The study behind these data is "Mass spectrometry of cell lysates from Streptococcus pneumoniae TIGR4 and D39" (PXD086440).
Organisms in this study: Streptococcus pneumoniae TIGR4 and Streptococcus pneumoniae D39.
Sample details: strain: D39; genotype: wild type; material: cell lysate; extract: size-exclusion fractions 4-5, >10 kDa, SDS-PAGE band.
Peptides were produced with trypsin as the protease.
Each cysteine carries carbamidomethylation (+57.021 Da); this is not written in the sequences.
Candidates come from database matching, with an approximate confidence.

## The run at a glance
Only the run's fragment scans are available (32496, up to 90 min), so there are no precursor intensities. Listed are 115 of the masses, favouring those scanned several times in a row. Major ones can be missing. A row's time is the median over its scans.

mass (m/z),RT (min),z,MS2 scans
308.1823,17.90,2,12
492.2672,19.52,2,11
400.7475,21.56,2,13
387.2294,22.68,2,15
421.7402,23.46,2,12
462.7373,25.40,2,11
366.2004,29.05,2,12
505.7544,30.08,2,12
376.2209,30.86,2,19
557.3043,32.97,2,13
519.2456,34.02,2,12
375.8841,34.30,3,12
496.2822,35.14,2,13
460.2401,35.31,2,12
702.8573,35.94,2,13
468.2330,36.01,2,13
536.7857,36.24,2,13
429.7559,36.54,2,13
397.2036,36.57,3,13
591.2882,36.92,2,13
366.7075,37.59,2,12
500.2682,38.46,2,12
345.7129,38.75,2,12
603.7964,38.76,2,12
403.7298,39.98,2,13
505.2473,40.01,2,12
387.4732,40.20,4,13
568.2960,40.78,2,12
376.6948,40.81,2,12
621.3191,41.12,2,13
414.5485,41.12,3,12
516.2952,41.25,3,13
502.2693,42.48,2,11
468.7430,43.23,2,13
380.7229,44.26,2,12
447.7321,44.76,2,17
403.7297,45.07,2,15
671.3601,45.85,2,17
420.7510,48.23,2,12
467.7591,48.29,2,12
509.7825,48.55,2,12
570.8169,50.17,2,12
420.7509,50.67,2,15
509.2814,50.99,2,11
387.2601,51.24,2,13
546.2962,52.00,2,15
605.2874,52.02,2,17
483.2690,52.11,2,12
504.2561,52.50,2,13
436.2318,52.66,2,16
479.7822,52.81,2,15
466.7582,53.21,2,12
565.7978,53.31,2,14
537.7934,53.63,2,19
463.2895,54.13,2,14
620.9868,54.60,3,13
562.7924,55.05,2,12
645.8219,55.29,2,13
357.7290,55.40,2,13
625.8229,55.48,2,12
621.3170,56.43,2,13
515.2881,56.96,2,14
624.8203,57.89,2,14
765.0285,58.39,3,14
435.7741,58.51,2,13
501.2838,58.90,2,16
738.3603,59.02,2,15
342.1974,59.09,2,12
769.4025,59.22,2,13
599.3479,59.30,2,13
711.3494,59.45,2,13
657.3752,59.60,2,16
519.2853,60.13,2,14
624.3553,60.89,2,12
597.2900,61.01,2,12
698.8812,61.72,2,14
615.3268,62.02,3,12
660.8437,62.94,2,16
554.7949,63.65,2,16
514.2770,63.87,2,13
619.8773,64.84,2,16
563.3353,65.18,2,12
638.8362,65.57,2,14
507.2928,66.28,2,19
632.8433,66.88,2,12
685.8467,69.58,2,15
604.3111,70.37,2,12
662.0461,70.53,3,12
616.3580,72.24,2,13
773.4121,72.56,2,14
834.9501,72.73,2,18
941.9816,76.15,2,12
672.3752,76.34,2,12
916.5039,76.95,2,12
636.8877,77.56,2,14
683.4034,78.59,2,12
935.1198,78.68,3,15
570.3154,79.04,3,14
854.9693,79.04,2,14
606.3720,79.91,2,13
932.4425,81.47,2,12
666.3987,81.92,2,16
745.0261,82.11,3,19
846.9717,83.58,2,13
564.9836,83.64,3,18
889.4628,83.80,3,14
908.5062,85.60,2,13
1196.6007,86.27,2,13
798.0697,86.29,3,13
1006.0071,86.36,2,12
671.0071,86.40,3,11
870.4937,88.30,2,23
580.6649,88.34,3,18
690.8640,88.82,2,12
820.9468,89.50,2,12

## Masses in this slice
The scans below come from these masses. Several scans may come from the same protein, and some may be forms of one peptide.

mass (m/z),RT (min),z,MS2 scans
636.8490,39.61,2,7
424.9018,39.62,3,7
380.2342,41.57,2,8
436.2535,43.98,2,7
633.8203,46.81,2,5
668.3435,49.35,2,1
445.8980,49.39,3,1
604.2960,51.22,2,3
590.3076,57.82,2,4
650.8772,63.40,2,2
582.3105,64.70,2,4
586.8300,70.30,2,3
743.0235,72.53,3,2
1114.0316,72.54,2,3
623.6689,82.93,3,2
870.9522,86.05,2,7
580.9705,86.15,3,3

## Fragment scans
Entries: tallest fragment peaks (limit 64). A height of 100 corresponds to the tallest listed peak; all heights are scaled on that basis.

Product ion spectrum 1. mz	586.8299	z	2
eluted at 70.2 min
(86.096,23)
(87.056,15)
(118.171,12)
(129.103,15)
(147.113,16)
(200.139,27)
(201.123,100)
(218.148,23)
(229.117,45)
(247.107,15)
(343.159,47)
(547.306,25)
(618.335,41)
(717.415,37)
Interpretation: DLNLVATLDAK, very strong, 99%
From: UDP-glucose 6-dehydrogenase (cps2K, Q9ZIH8)
Assigned peaks:
201.12: a2+
343.16: b3+
229.12: b2+
618.34: y6+
717.42: y7+
200.14: y2-H2O+
547.31: y5+
218.15: y2+
86.10: imm. L/I
147.11: y1+
87.06: imm. N

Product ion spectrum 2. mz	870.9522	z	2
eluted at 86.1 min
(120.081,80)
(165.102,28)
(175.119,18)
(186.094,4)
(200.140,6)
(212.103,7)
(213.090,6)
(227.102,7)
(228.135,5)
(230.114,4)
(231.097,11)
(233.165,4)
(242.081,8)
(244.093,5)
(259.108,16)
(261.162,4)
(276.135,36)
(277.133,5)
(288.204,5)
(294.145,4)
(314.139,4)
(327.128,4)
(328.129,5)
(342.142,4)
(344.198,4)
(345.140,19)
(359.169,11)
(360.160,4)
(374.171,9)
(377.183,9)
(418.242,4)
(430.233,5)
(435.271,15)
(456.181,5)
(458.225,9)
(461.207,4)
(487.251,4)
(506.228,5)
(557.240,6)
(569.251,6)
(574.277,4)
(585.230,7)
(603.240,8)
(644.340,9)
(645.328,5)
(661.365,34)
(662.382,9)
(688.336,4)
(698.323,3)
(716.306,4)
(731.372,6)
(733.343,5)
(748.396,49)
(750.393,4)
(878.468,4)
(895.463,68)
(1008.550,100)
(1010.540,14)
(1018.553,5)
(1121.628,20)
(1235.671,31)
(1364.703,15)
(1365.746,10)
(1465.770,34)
Interpretation: FQTENILFSPEFLR, very strong, 99%
From: UDP-glucose 6-dehydrogenase (cps2K, Q9ZIH8)
Assigned peaks:
1008.55: y8+
120.08: imm. F
895.46: y7+
748.40: y6+
276.14: b2+
1465.77: y12+
661.37: y5+
1235.67: y10+
1121.63: y9+
345.14: int TEN
175.12: y1+
259.11: b2-NH3+
435.27: y3+
1364.70: y11+
231.10: int TE
359.17: b3-H2O+
377.18: b3+
458.23: int TENI
644.34: y5-NH3+
374.17: int PEF
603.24: b5-NH3+
227.10: int PE
212.10: int QT-H2O
200.14: int NI-CO
731.37: y6-NH3+
506.23: b4+
244.09: int EN
228.14: int NI
733.34: b6+
288.20: y2+
230.11: int QT
418.24: y3-NH3+
360.16: b3-NH3+
327.13: int TEN-H2O
487.25: int PEFL

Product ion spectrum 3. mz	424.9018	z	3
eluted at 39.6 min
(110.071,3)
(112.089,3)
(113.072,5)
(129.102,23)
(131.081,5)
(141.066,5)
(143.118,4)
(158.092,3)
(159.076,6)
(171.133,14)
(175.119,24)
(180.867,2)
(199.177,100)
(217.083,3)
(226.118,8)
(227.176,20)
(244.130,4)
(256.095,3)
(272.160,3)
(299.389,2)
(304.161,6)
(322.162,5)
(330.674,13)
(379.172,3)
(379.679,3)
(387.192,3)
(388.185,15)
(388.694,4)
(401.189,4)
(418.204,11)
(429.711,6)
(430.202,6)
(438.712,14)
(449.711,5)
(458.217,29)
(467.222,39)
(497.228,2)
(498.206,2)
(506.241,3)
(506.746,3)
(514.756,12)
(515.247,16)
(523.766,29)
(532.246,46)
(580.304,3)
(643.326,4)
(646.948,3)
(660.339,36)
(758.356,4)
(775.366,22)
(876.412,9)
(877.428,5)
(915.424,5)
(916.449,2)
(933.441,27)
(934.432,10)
Interpretation: IILGTDKNNER, very strong, 99%
From: UDP-glucose 6-dehydrogenase (cps2K, Q9ZIH8)
Assigned peaks:
199.18: a2+
532.25: y4+
467.22: y8++
660.34: y5+
523.77: y9++
458.22: y8-H2O++
933.44: y8+
175.12: y1+
775.37: y6+
227.18: b2+
515.25: y9-NH3++
388.19: y6++
438.71: y7++
330.67: y5++
514.76: y9-H2O++
418.20: y3+
876.41: y7+
429.71: y7-H2O++
430.20: y7-NH3++
304.16: y2+
159.08: int GT
141.07: int GT-H2O
322.16: y5-NH3++
915.42: y8-H2O+
131.08: int GT-CO
244.13: int DK
580.30: y10++
379.68: y6-NH3++
217.08: int TD
158.09: y1-NH3+
272.16: int LGT

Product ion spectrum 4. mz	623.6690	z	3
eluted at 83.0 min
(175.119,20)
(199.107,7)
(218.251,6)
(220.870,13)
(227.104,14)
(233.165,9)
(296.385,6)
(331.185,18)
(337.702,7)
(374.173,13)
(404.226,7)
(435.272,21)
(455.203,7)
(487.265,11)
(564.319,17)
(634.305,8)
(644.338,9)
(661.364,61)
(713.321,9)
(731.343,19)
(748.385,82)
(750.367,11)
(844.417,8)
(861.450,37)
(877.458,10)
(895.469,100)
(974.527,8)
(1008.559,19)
Against scan 2, this peptide measures about 128.10 Da heavier. Shared peaks include scan 2's y1+, y3+, y5+, y6+, y7+ and y8+. Moved by the same mass: scan 2's b2+ to 404.23 (b3+ here), b6+ to 861.45 (b7+ here).
Interpretation: KFQTENILFSPEFLR, very strong, 99%
From: UDP-glucose 6-dehydrogenase (cps2K, Q9ZIH8)
Assigned peaks:
895.47: y7+
748.39: y6+
661.36: y5+
861.45: b7+
435.27: y3+
175.12: y1+
731.34: b6-NH3+
1008.56: y8+
331.19: y5++
564.32: y4+
227.10: int PE
374.17: int PEF
487.27: b4-H2O+
877.46: y7-H2O+
644.34: y5-NH3+
844.42: b7-NH3+
974.53: b8+
404.23: b3+
199.11: int PE-CO

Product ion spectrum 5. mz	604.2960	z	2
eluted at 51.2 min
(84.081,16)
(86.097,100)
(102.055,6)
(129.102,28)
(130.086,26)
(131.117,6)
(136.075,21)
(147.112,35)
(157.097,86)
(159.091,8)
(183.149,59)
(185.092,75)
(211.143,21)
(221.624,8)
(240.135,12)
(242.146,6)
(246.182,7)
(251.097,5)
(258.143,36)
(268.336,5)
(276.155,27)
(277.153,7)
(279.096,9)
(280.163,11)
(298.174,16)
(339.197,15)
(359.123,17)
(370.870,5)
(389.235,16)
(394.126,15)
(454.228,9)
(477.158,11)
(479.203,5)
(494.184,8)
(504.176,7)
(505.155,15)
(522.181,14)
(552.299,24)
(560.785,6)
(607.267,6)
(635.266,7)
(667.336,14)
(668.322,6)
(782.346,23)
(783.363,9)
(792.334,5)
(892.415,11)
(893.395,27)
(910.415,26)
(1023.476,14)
Interpretation: SPIQDDYIEK, very strong, 99%
From: UDP-glucose 6-dehydrogenase (cps2K, Q9ZIH8)
Assigned peaks:
86.10: imm. L/I
157.10: a2+
185.09: b2+
183.15: int PI-CO
258.14: y2-H2O+
147.11: y1+
129.10: y1-H2O+
893.40: y7-NH3+
276.16: y2+
910.42: y7+
130.09: y1-NH3+
552.30: y4+
782.35: y6+
136.08: imm. Y
211.14: int PI
84.08: imm. K-NH3
298.17: b3+
389.24: y3+
394.13: int DDY
522.18: int QDDY
667.34: y5+
280.16: b3-H2O+
892.42: y7-H2O+
454.23: int PIQD
279.10: int DY
277.15: int YI
102.06: imm. E
560.79: y9++

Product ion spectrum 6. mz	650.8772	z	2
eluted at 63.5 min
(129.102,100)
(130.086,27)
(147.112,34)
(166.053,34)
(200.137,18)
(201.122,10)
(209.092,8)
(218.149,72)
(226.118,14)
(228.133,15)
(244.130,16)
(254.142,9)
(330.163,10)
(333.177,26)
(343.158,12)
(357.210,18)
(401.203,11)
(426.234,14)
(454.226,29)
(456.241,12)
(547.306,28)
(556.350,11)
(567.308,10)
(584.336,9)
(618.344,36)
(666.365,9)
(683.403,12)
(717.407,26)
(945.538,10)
Compared with scan 1, this peptide measures about 128.09 Da heavier. Shared peaks include that scan's y1+, y2+, y5+, y6+ and y7+. Shifted by that mass: that scan's b2+ to 357.21 (b3+ here).
Interpretation: KDLNLVATLDAK, very strong, 99%
From: UDP-glucose 6-dehydrogenase (cps2K, Q9ZIH8)
Assigned peaks:
129.10: y1-H2O+
218.15: y2+
618.34: y6+
147.11: y1+
454.23: b4-NH3+
547.31: y5+
130.09: y1-NH3+
333.18: y3+
717.41: y7+
200.14: y2-H2O+
357.21: b3+
244.13: b2+
228.13: int LN
226.12: b2-H2O+
343.16: int DLN
456.24: int DLNL
683.40: b6+
401.20: int ATLD
330.16: int TLD
567.31: b5-NH3+
201.12: y2-NH3+
584.34: b5+

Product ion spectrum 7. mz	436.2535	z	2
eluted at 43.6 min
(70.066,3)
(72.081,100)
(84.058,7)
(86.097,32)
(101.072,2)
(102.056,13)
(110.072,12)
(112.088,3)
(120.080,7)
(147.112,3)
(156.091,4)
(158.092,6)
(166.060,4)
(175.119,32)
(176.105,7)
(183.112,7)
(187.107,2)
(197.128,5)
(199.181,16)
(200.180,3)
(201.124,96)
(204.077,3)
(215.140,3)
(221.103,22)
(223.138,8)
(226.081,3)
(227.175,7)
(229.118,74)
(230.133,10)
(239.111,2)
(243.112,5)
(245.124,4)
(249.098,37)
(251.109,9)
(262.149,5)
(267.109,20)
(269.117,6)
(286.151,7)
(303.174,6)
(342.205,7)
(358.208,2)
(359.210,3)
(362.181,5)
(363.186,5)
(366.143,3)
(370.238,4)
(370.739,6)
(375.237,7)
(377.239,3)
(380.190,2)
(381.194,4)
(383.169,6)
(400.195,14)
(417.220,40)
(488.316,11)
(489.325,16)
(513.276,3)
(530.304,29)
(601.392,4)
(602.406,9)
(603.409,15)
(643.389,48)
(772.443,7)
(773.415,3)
Interpretation: VELINQR, very strong, 99%
From: UDP-glucose 6-dehydrogenase (cps2K, Q9ZIH8)
Assigned peaks:
72.08: imm. V
201.12: a2+
229.12: b2+
643.39: y5+
417.22: y3+
175.12: y1+
86.10: imm. L/I
530.30: y4+
199.18: int LI-CO
400.20: y3-NH3+
102.06: imm. E
227.18: int LI
286.15: y2-NH3+
342.21: b3+
303.17: y2+
158.09: y1-NH3+
513.28: y4-NH3+
112.09: imm. R-NH3
101.07: imm. Q

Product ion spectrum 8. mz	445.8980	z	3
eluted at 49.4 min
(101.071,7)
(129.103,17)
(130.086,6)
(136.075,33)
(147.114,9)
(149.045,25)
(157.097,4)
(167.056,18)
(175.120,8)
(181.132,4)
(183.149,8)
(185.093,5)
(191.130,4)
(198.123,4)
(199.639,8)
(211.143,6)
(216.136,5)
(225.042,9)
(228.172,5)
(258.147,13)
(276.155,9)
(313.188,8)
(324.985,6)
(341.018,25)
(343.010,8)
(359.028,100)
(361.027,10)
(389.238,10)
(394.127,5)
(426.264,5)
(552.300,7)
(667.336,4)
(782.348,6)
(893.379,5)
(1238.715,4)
Compared with scan 5, the neutral mass is about 128.09 Da heavier. Shared peaks include scan 5's y1+, y2+, y3+, y4+, y5+ and y6+. Moved by the same mass: that scan's b2+ to 313.19 (b3+ here), b3+ to 426.26 (b4+ here).
Interpretation: KSPIQDDYIEK, very strong, 99%
From: UDP-glucose 6-dehydrogenase (cps2K, Q9ZIH8)
Assigned peaks:
136.08: imm. Y
129.10: y1-H2O+
258.15: y2-H2O+
389.24: y3+
276.16: y2+
147.11: y1+
313.19: b3+
552.30: y4+
101.07: imm. Q
130.09: y1-NH3+
782.35: y6+
893.38: y7-NH3+
394.13: int DDY
426.26: b4+
216.14: b2+
667.34: y5+
157.10: b3++
198.12: b2-H2O+

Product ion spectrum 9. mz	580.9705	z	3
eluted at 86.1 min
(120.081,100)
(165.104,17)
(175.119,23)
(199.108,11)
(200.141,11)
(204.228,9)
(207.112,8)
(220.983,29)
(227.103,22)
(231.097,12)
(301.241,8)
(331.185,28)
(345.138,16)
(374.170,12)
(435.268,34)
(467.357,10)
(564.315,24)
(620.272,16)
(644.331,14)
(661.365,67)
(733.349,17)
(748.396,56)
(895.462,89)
Same neutral mass as scan 2, in a different charge state and at about the same time. Shared peaks include scan 2's b6+, y1+, y3+, y5+, y6+ and y7+.
Interpretation: FQTENILFSPEFLR, very strong, 99%
From: UDP-glucose 6-dehydrogenase (cps2K, Q9ZIH8)
Assigned peaks:
120.08: imm. F
895.46: y7+
661.37: y5+
748.40: y6+
435.27: y3+
331.19: y5++
564.32: y4+
175.12: y1+
227.10: int PE
733.35: b6+
345.14: int TEN
620.27: b5+
644.33: y5-NH3+
374.17: int PEF
231.10: int TE
199.11: int PE-CO

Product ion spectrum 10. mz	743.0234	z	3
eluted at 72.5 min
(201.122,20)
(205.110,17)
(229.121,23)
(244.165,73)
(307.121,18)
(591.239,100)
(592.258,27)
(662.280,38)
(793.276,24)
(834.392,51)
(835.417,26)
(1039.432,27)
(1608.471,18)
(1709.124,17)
Interpretation: EAYQDADFVVIAAPTNYDPK, weak, 60%
From: UDP-glucose 6-dehydrogenase (cps2K, Q9ZIH8), if the peptide is right
Assigned peaks:
591.24: int PTNYD
244.17: y2+
834.39: y7+
1039.43: b9+

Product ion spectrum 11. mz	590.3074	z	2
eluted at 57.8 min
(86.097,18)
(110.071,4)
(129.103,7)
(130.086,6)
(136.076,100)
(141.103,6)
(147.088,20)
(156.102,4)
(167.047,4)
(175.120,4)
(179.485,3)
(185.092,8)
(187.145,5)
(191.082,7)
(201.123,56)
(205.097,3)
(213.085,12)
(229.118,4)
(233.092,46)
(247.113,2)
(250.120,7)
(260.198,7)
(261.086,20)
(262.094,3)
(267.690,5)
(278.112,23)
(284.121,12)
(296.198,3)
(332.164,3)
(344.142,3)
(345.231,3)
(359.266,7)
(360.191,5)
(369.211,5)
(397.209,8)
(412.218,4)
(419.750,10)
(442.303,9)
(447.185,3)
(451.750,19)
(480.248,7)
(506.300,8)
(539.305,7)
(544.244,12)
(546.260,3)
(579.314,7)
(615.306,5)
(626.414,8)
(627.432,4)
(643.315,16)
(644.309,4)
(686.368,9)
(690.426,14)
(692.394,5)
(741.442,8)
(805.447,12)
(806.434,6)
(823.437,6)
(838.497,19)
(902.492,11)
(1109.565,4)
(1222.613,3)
Interpretation: YNPDAIM[Oxidation]VIK, very strong, 99%
From: UDP-glucose 6-dehydrogenase (cps2K, Q9ZIH8)
Assigned peaks:
136.08: imm. Y
278.11: b2+
261.09: b2-NH3+
451.75: y8++
838.50: y8-CH4SO+
86.10: imm. L/I
643.32: int PDAIM[Oxidation]V
690.43: y6+
805.45: y7+
544.24: int PDAIM[Oxidation]
902.49: y8+
442.30: y4-CH4SO+
397.21: int PDAI
506.30: y4+
129.10: y1-H2O+
359.27: y3+
250.12: a2+
260.20: y2+
130.09: y1-NH3+
360.19: int IM[Oxidation]V
332.16: int AIM[Oxidation]
Likely co-fragmented peptide: DIDTTISAQHFGHAVR/3 at m/z 589.96, with y1+ 175.12, b2+ 229.12, b3+ 344.14, y5+ 539.31, y6+ 686.37, y10+ 1109.57

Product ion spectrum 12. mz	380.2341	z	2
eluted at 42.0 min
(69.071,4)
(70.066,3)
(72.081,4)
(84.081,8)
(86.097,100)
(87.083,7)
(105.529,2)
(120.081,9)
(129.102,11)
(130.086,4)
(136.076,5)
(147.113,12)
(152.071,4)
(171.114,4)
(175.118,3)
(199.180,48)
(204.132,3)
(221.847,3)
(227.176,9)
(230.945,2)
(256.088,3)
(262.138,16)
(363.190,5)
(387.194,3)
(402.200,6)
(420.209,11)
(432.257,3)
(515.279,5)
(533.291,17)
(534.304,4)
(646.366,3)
Interpretation: IILGTDK, weak, 50% / IIIGTDK, weak, 50%
From: UDP-glucose 6-dehydrogenase (cps2K, Q9ZIH8)
Assigned peaks (top candidate):
86.10: imm. L/I
199.18: a2+
533.29: y5+
262.14: y2+
147.11: y1+
420.21: y4+
129.10: y1-H2O+
227.18: b2+
84.08: imm. K-NH3
402.20: y4-H2O+
363.19: y3+
515.28: y5-H2O+
171.11: int LG
130.09: y1-NH3+
646.37: y6+

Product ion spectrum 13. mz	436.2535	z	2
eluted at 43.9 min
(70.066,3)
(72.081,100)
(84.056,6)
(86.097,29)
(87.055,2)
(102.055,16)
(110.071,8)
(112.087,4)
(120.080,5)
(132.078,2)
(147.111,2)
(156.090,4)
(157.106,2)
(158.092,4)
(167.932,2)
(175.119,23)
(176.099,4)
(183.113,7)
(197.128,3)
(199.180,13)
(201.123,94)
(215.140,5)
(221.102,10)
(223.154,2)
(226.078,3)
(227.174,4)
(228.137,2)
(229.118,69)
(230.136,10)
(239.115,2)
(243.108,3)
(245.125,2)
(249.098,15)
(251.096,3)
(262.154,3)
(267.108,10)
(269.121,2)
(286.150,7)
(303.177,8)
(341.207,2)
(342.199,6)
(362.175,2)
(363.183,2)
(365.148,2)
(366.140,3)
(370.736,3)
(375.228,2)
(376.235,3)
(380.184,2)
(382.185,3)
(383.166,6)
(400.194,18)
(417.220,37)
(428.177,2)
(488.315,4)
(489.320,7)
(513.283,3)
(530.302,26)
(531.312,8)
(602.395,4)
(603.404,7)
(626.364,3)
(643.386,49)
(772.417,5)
Same precursor as scan 7 and at about the same time. Shared peaks include that scan's b2+, b3+, y1+, y2+, y3+, y4+ and y5+.
Interpretation: VELINQR, very strong, 99%
From: UDP-glucose 6-dehydrogenase (cps2K, Q9ZIH8)
Assigned peaks:
72.08: imm. V
201.12: a2+
229.12: b2+
643.39: y5+
417.22: y3+
86.10: imm. L/I
530.30: y4+
175.12: y1+
400.19: y3-NH3+
102.06: imm. E
199.18: int LI-CO
303.18: y2+
286.15: y2-NH3+
342.20: b3+
227.17: int LI
158.09: y1-NH3+
112.09: imm. R-NH3
243.11: int NQ
626.36: y5-NH3+
513.28: y4-NH3+
157.11: y1-H2O+
87.06: imm. N

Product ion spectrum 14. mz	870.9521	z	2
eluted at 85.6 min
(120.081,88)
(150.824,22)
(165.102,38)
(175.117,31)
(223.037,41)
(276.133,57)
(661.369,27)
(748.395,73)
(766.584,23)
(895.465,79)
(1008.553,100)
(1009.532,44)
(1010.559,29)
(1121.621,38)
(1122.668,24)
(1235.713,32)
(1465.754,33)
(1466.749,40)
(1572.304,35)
Same neutral mass as scan 9, at another charge. The peaks in common include that scan's y1+, y5+, y6+ and y7+.
Interpretation: FQTENILFSPEFLR, very strong, 99%
From: UDP-glucose 6-dehydrogenase (cps2K, Q9ZIH8)
Assigned peaks:
1008.55: y8+
120.08: imm. F
895.47: y7+
748.40: y6+
276.13: b2+
1466.75: y12+ 13C
1121.62: y9+
1465.75: y12+
175.12: y1+
661.37: y5+

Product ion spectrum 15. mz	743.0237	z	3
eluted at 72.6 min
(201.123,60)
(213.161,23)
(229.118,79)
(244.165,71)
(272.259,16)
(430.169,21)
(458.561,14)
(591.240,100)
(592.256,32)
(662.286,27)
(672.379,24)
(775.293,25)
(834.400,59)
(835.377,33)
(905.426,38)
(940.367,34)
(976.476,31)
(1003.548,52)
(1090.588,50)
Interpretation: EAYQDADFVVIAAPTNYDPK, strong, 90%
From: UDP-glucose 6-dehydrogenase (cps2K, Q9ZIH8)
Assigned peaks:
591.24: int PTNYD
244.17: y2+
834.40: y7+
905.43: y8+
940.37: b8+
976.48: y9+
775.29: b7-H2O+

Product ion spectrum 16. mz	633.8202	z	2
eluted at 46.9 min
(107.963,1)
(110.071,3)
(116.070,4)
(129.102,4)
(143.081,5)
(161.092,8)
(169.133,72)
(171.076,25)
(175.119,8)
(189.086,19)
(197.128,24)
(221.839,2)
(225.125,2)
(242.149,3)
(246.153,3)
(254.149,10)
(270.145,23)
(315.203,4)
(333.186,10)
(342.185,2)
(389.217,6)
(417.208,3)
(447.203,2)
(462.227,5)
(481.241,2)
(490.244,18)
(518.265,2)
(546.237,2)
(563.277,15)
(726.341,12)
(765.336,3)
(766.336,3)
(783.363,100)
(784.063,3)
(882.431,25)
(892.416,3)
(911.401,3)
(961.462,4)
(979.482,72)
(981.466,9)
Interpretation: STVPVGYTESAR, very strong, 99%
From: UDP-glucose 6-dehydrogenase (cps2K, Q9ZIH8)
Assigned peaks:
783.36: y7+
169.13: int VP-CO
979.48: y9+
171.08: b2-H2O+
882.43: y8+
197.13: int VP
270.15: b3-H2O+
189.09: b2+
490.24: y9++
563.28: y5+
726.34: y6+
333.19: y3+
254.15: int PVG
175.12: y1+
161.09: a2+
462.23: y4+
961.46: y9-H2O+
766.34: y7-NH3+
246.15: y2+
481.24: y9-H2O++

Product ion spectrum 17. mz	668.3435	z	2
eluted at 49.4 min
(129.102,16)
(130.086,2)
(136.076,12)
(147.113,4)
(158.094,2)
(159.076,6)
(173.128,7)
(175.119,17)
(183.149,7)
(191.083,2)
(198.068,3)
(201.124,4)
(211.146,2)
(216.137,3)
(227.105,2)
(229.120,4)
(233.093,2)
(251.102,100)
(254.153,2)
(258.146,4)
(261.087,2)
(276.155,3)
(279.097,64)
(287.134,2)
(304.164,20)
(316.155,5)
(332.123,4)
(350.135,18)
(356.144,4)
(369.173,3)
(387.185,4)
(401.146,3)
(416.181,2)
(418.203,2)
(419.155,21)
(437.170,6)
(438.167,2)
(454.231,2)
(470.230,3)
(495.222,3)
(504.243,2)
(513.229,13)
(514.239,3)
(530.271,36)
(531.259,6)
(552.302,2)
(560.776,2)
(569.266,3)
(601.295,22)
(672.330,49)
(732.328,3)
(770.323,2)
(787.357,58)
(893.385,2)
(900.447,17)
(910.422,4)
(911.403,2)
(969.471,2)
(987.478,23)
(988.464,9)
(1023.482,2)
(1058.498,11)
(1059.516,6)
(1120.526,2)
The same neutral mass as scan 8, at another charge and at about the same time. Shared peaks include that scan's b2+, y1+, y2+ and y4+.
Interpretation: KSPIQDDYIEK, strong, 90%
From: UDP-glucose 6-dehydrogenase (cps2K, Q9ZIH8)
Assigned peaks:
129.10: y1-H2O+
136.08: imm. Y
147.11: y1+
258.15: y2-H2O+
910.42: y7+
276.16: y2+
216.14: b2+
130.09: y1-NH3+
1023.48: y8+
560.78: y9++
552.30: y4+
893.39: y7-NH3+
Likely co-fragmented peptide: DYASIDAAPEER/2 at m/z 668.80, with y1+ 175.12, b2+ 279.10, y2+ 304.16, b3+ 350.14, b4+ 437.17, y5+ 601.30, y6+ 672.33, y7+ 787.36, y8+ 900.45, y9+ 987.48

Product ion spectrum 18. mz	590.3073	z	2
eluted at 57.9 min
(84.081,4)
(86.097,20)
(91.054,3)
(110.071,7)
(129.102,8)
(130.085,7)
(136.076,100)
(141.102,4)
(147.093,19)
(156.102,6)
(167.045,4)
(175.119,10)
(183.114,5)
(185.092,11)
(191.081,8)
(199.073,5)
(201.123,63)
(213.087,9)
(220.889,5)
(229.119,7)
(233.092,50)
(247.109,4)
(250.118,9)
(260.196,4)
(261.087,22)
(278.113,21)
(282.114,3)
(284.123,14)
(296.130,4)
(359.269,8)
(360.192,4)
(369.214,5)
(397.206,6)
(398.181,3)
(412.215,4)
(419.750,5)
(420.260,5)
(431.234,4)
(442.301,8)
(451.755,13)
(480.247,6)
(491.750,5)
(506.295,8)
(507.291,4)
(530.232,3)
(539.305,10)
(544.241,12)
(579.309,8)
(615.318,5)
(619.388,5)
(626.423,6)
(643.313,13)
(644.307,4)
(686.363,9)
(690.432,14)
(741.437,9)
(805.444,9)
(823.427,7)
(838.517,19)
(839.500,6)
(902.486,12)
The same precursor as scan 11 and at about the same time. Recurring here: scan 11's b2+, y2+, y3+, y4+, y6+, y7+, y8+ and y8++.
Interpretation: YNPDAIM[Oxidation]VIK, very strong, 99%
From: UDP-glucose 6-dehydrogenase (cps2K, Q9ZIH8)
Assigned peaks:
136.08: imm. Y
261.09: b2-NH3+
278.11: b2+
86.10: imm. L/I
690.43: y6+
284.12: int PDA
451.76: y8++
643.31: int PDAIM[Oxidation]V
544.24: int PDAIM[Oxidation]
902.49: y8+
250.12: a2+
805.44: y7+
442.30: y4-CH4SO+
129.10: y1-H2O+
506.30: y4+
359.27: y3+
130.09: y1-NH3+
397.21: int PDAI
626.42: y6-CH4SO+
619.39: y5+
260.20: y2+
84.08: imm. K-NH3
431.23: int AIM[Oxidation]V
360.19: int IM[Oxidation]V

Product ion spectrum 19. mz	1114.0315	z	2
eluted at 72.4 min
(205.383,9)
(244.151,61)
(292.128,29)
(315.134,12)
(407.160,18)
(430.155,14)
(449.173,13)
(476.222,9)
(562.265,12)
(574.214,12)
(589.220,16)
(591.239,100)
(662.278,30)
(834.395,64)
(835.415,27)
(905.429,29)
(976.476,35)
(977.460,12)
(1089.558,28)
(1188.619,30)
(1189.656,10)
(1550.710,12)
The same neutral mass as scan 15, in a different charge state and at about the same time. Recurring here: scan 15's y7+, y8+ and y9+.
Interpretation: EAYQDADFVVIAAPTNYDPK, strong, 90%
From: UDP-glucose 6-dehydrogenase (cps2K, Q9ZIH8)
Assigned peaks:
591.24: int PTNYD
834.40: y7+
976.48: y9+
1188.62: y11+
905.43: y8+
1089.56: y10+
589.22: b5-H2O+
430.16: int QDAD

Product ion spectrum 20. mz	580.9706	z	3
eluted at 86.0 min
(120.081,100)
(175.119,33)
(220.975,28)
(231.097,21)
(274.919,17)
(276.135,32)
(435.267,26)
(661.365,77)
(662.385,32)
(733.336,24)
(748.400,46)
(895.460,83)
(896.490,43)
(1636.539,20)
The same neutral mass as scan 2, at another charge and at about the same time. The peaks in common include that scan's b2+, y1+, y3+, y5+, y6+ and y7+.
Interpretation: FQTENILFSPEFLR, strong, 90%
From: UDP-glucose 6-dehydrogenase (cps2K, Q9ZIH8)
Assigned peaks:
120.08: imm. F
895.46: y7+
661.37: y5+
748.40: y6+
175.12: y1+
276.14: b2+
435.27: y3+
231.10: int TE

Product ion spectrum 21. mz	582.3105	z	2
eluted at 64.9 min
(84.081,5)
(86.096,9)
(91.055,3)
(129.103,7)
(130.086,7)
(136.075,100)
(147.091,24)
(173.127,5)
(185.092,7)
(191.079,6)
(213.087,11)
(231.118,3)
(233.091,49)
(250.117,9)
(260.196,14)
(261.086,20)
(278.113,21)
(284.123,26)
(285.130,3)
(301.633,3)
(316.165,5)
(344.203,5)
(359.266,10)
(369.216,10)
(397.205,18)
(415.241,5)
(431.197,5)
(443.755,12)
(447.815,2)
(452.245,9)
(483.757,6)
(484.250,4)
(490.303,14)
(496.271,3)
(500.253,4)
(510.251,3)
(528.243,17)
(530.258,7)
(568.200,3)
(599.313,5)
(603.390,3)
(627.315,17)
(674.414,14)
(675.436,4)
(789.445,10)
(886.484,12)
Relative to scan 18, this peptide measures about 15.99 Da lighter. Shared peaks include that scan's b2+, y2+ and y3+. Moved by the same mass, divided by the ion's charge: that scan's y4+ to 490.30, y5+ to 603.39, y7+ to 789.45, y8++ to 443.76.
Interpretation: YNPDAIMVIK, very strong, 99%
From: UDP-glucose 6-dehydrogenase (cps2K, Q9ZIH8)
Assigned peaks:
136.08: imm. Y
284.12: int PDA
278.11: b2+
261.09: b2-NH3+
397.21: int PDAI
528.24: int PDAIM
627.32: int PDAIMV
260.20: y2+
490.30: y4+
674.41: y6+
443.76: y8++
213.09: int PD
789.45: y7+
359.27: y3+
86.10: imm. L/I
250.12: a2+
129.10: y1-H2O+
130.09: y1-NH3+
185.09: int PD-CO
84.08: imm. K-NH3
316.17: int AIM
431.20: int DAIM
603.39: y5+

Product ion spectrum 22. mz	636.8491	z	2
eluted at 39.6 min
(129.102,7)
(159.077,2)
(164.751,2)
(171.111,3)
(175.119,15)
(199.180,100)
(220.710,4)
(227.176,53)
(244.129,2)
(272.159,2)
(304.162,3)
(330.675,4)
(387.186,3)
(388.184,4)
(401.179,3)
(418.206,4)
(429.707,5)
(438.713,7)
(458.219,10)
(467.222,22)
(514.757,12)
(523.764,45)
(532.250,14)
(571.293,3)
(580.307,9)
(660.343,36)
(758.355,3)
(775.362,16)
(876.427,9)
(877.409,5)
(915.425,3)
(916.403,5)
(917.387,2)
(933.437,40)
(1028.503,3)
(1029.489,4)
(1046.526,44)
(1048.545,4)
Same neutral mass as scan 3, at another charge and at about the same time. Recurring here: that scan's y6+, y6++, y7+, y7++, y8+, y8++, y9++ and y10++.
Interpretation: IILGTDKNNER, very strong, 99%
From: UDP-glucose 6-dehydrogenase (cps2K, Q9ZIH8)
Assigned peaks:
199.18: a2+
227.18: b2+
523.76: y9++
1046.53: y9+
933.44: y8+
660.34: y5+
467.22: y8++
775.36: y6+
175.12: y1+
532.25: y4+
514.76: y9-H2O++
458.22: y8-H2O++
876.43: y7+
580.31: y10++
438.71: y7++
916.40: y8-NH3+
429.71: y7-H2O++
1029.49: y9-NH3+
388.18: y6++
330.68: y5++
418.21: y3+
401.18: y3-NH3+
304.16: y2+
387.19: int LGTD
1028.50: y9-H2O+
915.43: y8-H2O+
159.08: int GT
272.16: int LGT
244.13: int DK

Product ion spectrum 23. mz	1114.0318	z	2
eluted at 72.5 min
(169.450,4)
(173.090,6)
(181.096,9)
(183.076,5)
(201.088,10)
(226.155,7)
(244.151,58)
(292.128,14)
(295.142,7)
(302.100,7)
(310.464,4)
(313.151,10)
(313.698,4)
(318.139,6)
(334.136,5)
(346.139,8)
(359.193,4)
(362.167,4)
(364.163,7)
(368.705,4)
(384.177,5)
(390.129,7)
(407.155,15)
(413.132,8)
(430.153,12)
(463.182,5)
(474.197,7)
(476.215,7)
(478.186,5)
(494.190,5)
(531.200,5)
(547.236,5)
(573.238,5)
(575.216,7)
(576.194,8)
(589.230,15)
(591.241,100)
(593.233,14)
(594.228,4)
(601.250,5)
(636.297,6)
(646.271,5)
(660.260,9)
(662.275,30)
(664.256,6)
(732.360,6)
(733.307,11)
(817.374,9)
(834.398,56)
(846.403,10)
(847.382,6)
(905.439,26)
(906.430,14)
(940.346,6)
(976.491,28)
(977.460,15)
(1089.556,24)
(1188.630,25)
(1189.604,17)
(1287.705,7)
Same neutral mass as scan 15, at another charge and at about the same time. Recurring here: scan 15's y7+, y8+ and y9+.
Interpretation: EAYQDADFVVIAAPTNYDPK, strong, 90%
From: UDP-glucose 6-dehydrogenase (cps2K, Q9ZIH8)
Assigned peaks:
591.24: int PTNYD
834.40: y7+
976.49: y9+
905.44: y8+
1188.63: y11+
1089.56: y10+
407.16: int YQD
589.23: b5-H2O+
201.09: b2+
313.15: int PTN
817.37: y7-NH3+
660.26: b6-H2O+
346.14: b3-H2O+
474.20: b4-H2O+
1287.71: y12+
476.22: int PTNY
302.10: int DAD
295.14: int PTN-H2O
226.16: y2-H2O+
636.30: y5+
173.09: a2+
494.19: int TNYD
183.08: b2-H2O+
359.19: y3+

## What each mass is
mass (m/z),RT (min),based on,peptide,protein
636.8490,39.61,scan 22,IILGTDKNNER,cps2K
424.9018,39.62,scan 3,IILGTDKNNER,cps2K
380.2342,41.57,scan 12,IILGTDK (I or L uncertain),cps2K
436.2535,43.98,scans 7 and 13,VELINQR,cps2K
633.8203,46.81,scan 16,STVPVGYTESAR,cps2K
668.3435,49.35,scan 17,KSPIQDDYIEK,cps2K
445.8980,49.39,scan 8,KSPIQDDYIEK,cps2K
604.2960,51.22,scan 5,SPIQDDYIEK,cps2K
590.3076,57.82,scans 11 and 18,YNPDAIM[Oxidation]VIK,cps2K
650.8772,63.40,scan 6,KDLNLVATLDAK,cps2K
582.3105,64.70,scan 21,YNPDAIMVIK,cps2K
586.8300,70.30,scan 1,DLNLVATLDAK,cps2K
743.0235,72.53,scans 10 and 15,EAYQDADFVVIAAPTNYDPK,cps2K
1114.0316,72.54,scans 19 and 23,EAYQDADFVVIAAPTNYDPK,cps2K
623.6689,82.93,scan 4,KFQTENILFSPEFLR,cps2K
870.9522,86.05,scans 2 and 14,FQTENILFSPEFLR,cps2K
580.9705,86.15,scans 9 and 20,FQTENILFSPEFLR,cps2K

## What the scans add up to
- Scans 1, 2, 3, 4, 5, 6, 7, 8, 9, 11, 12, 13, 14, 15, 16, 17, 18, 19, 20, 21, 22 and 23: 12 peptides of UDP-glucose 6-dehydrogenase (cps2K, Q9ZIH8). These scans cover residues 35-52, 57-88, 107-128, 130-144 and 158-168 of its 412 residues. Scan 10 may belong here too.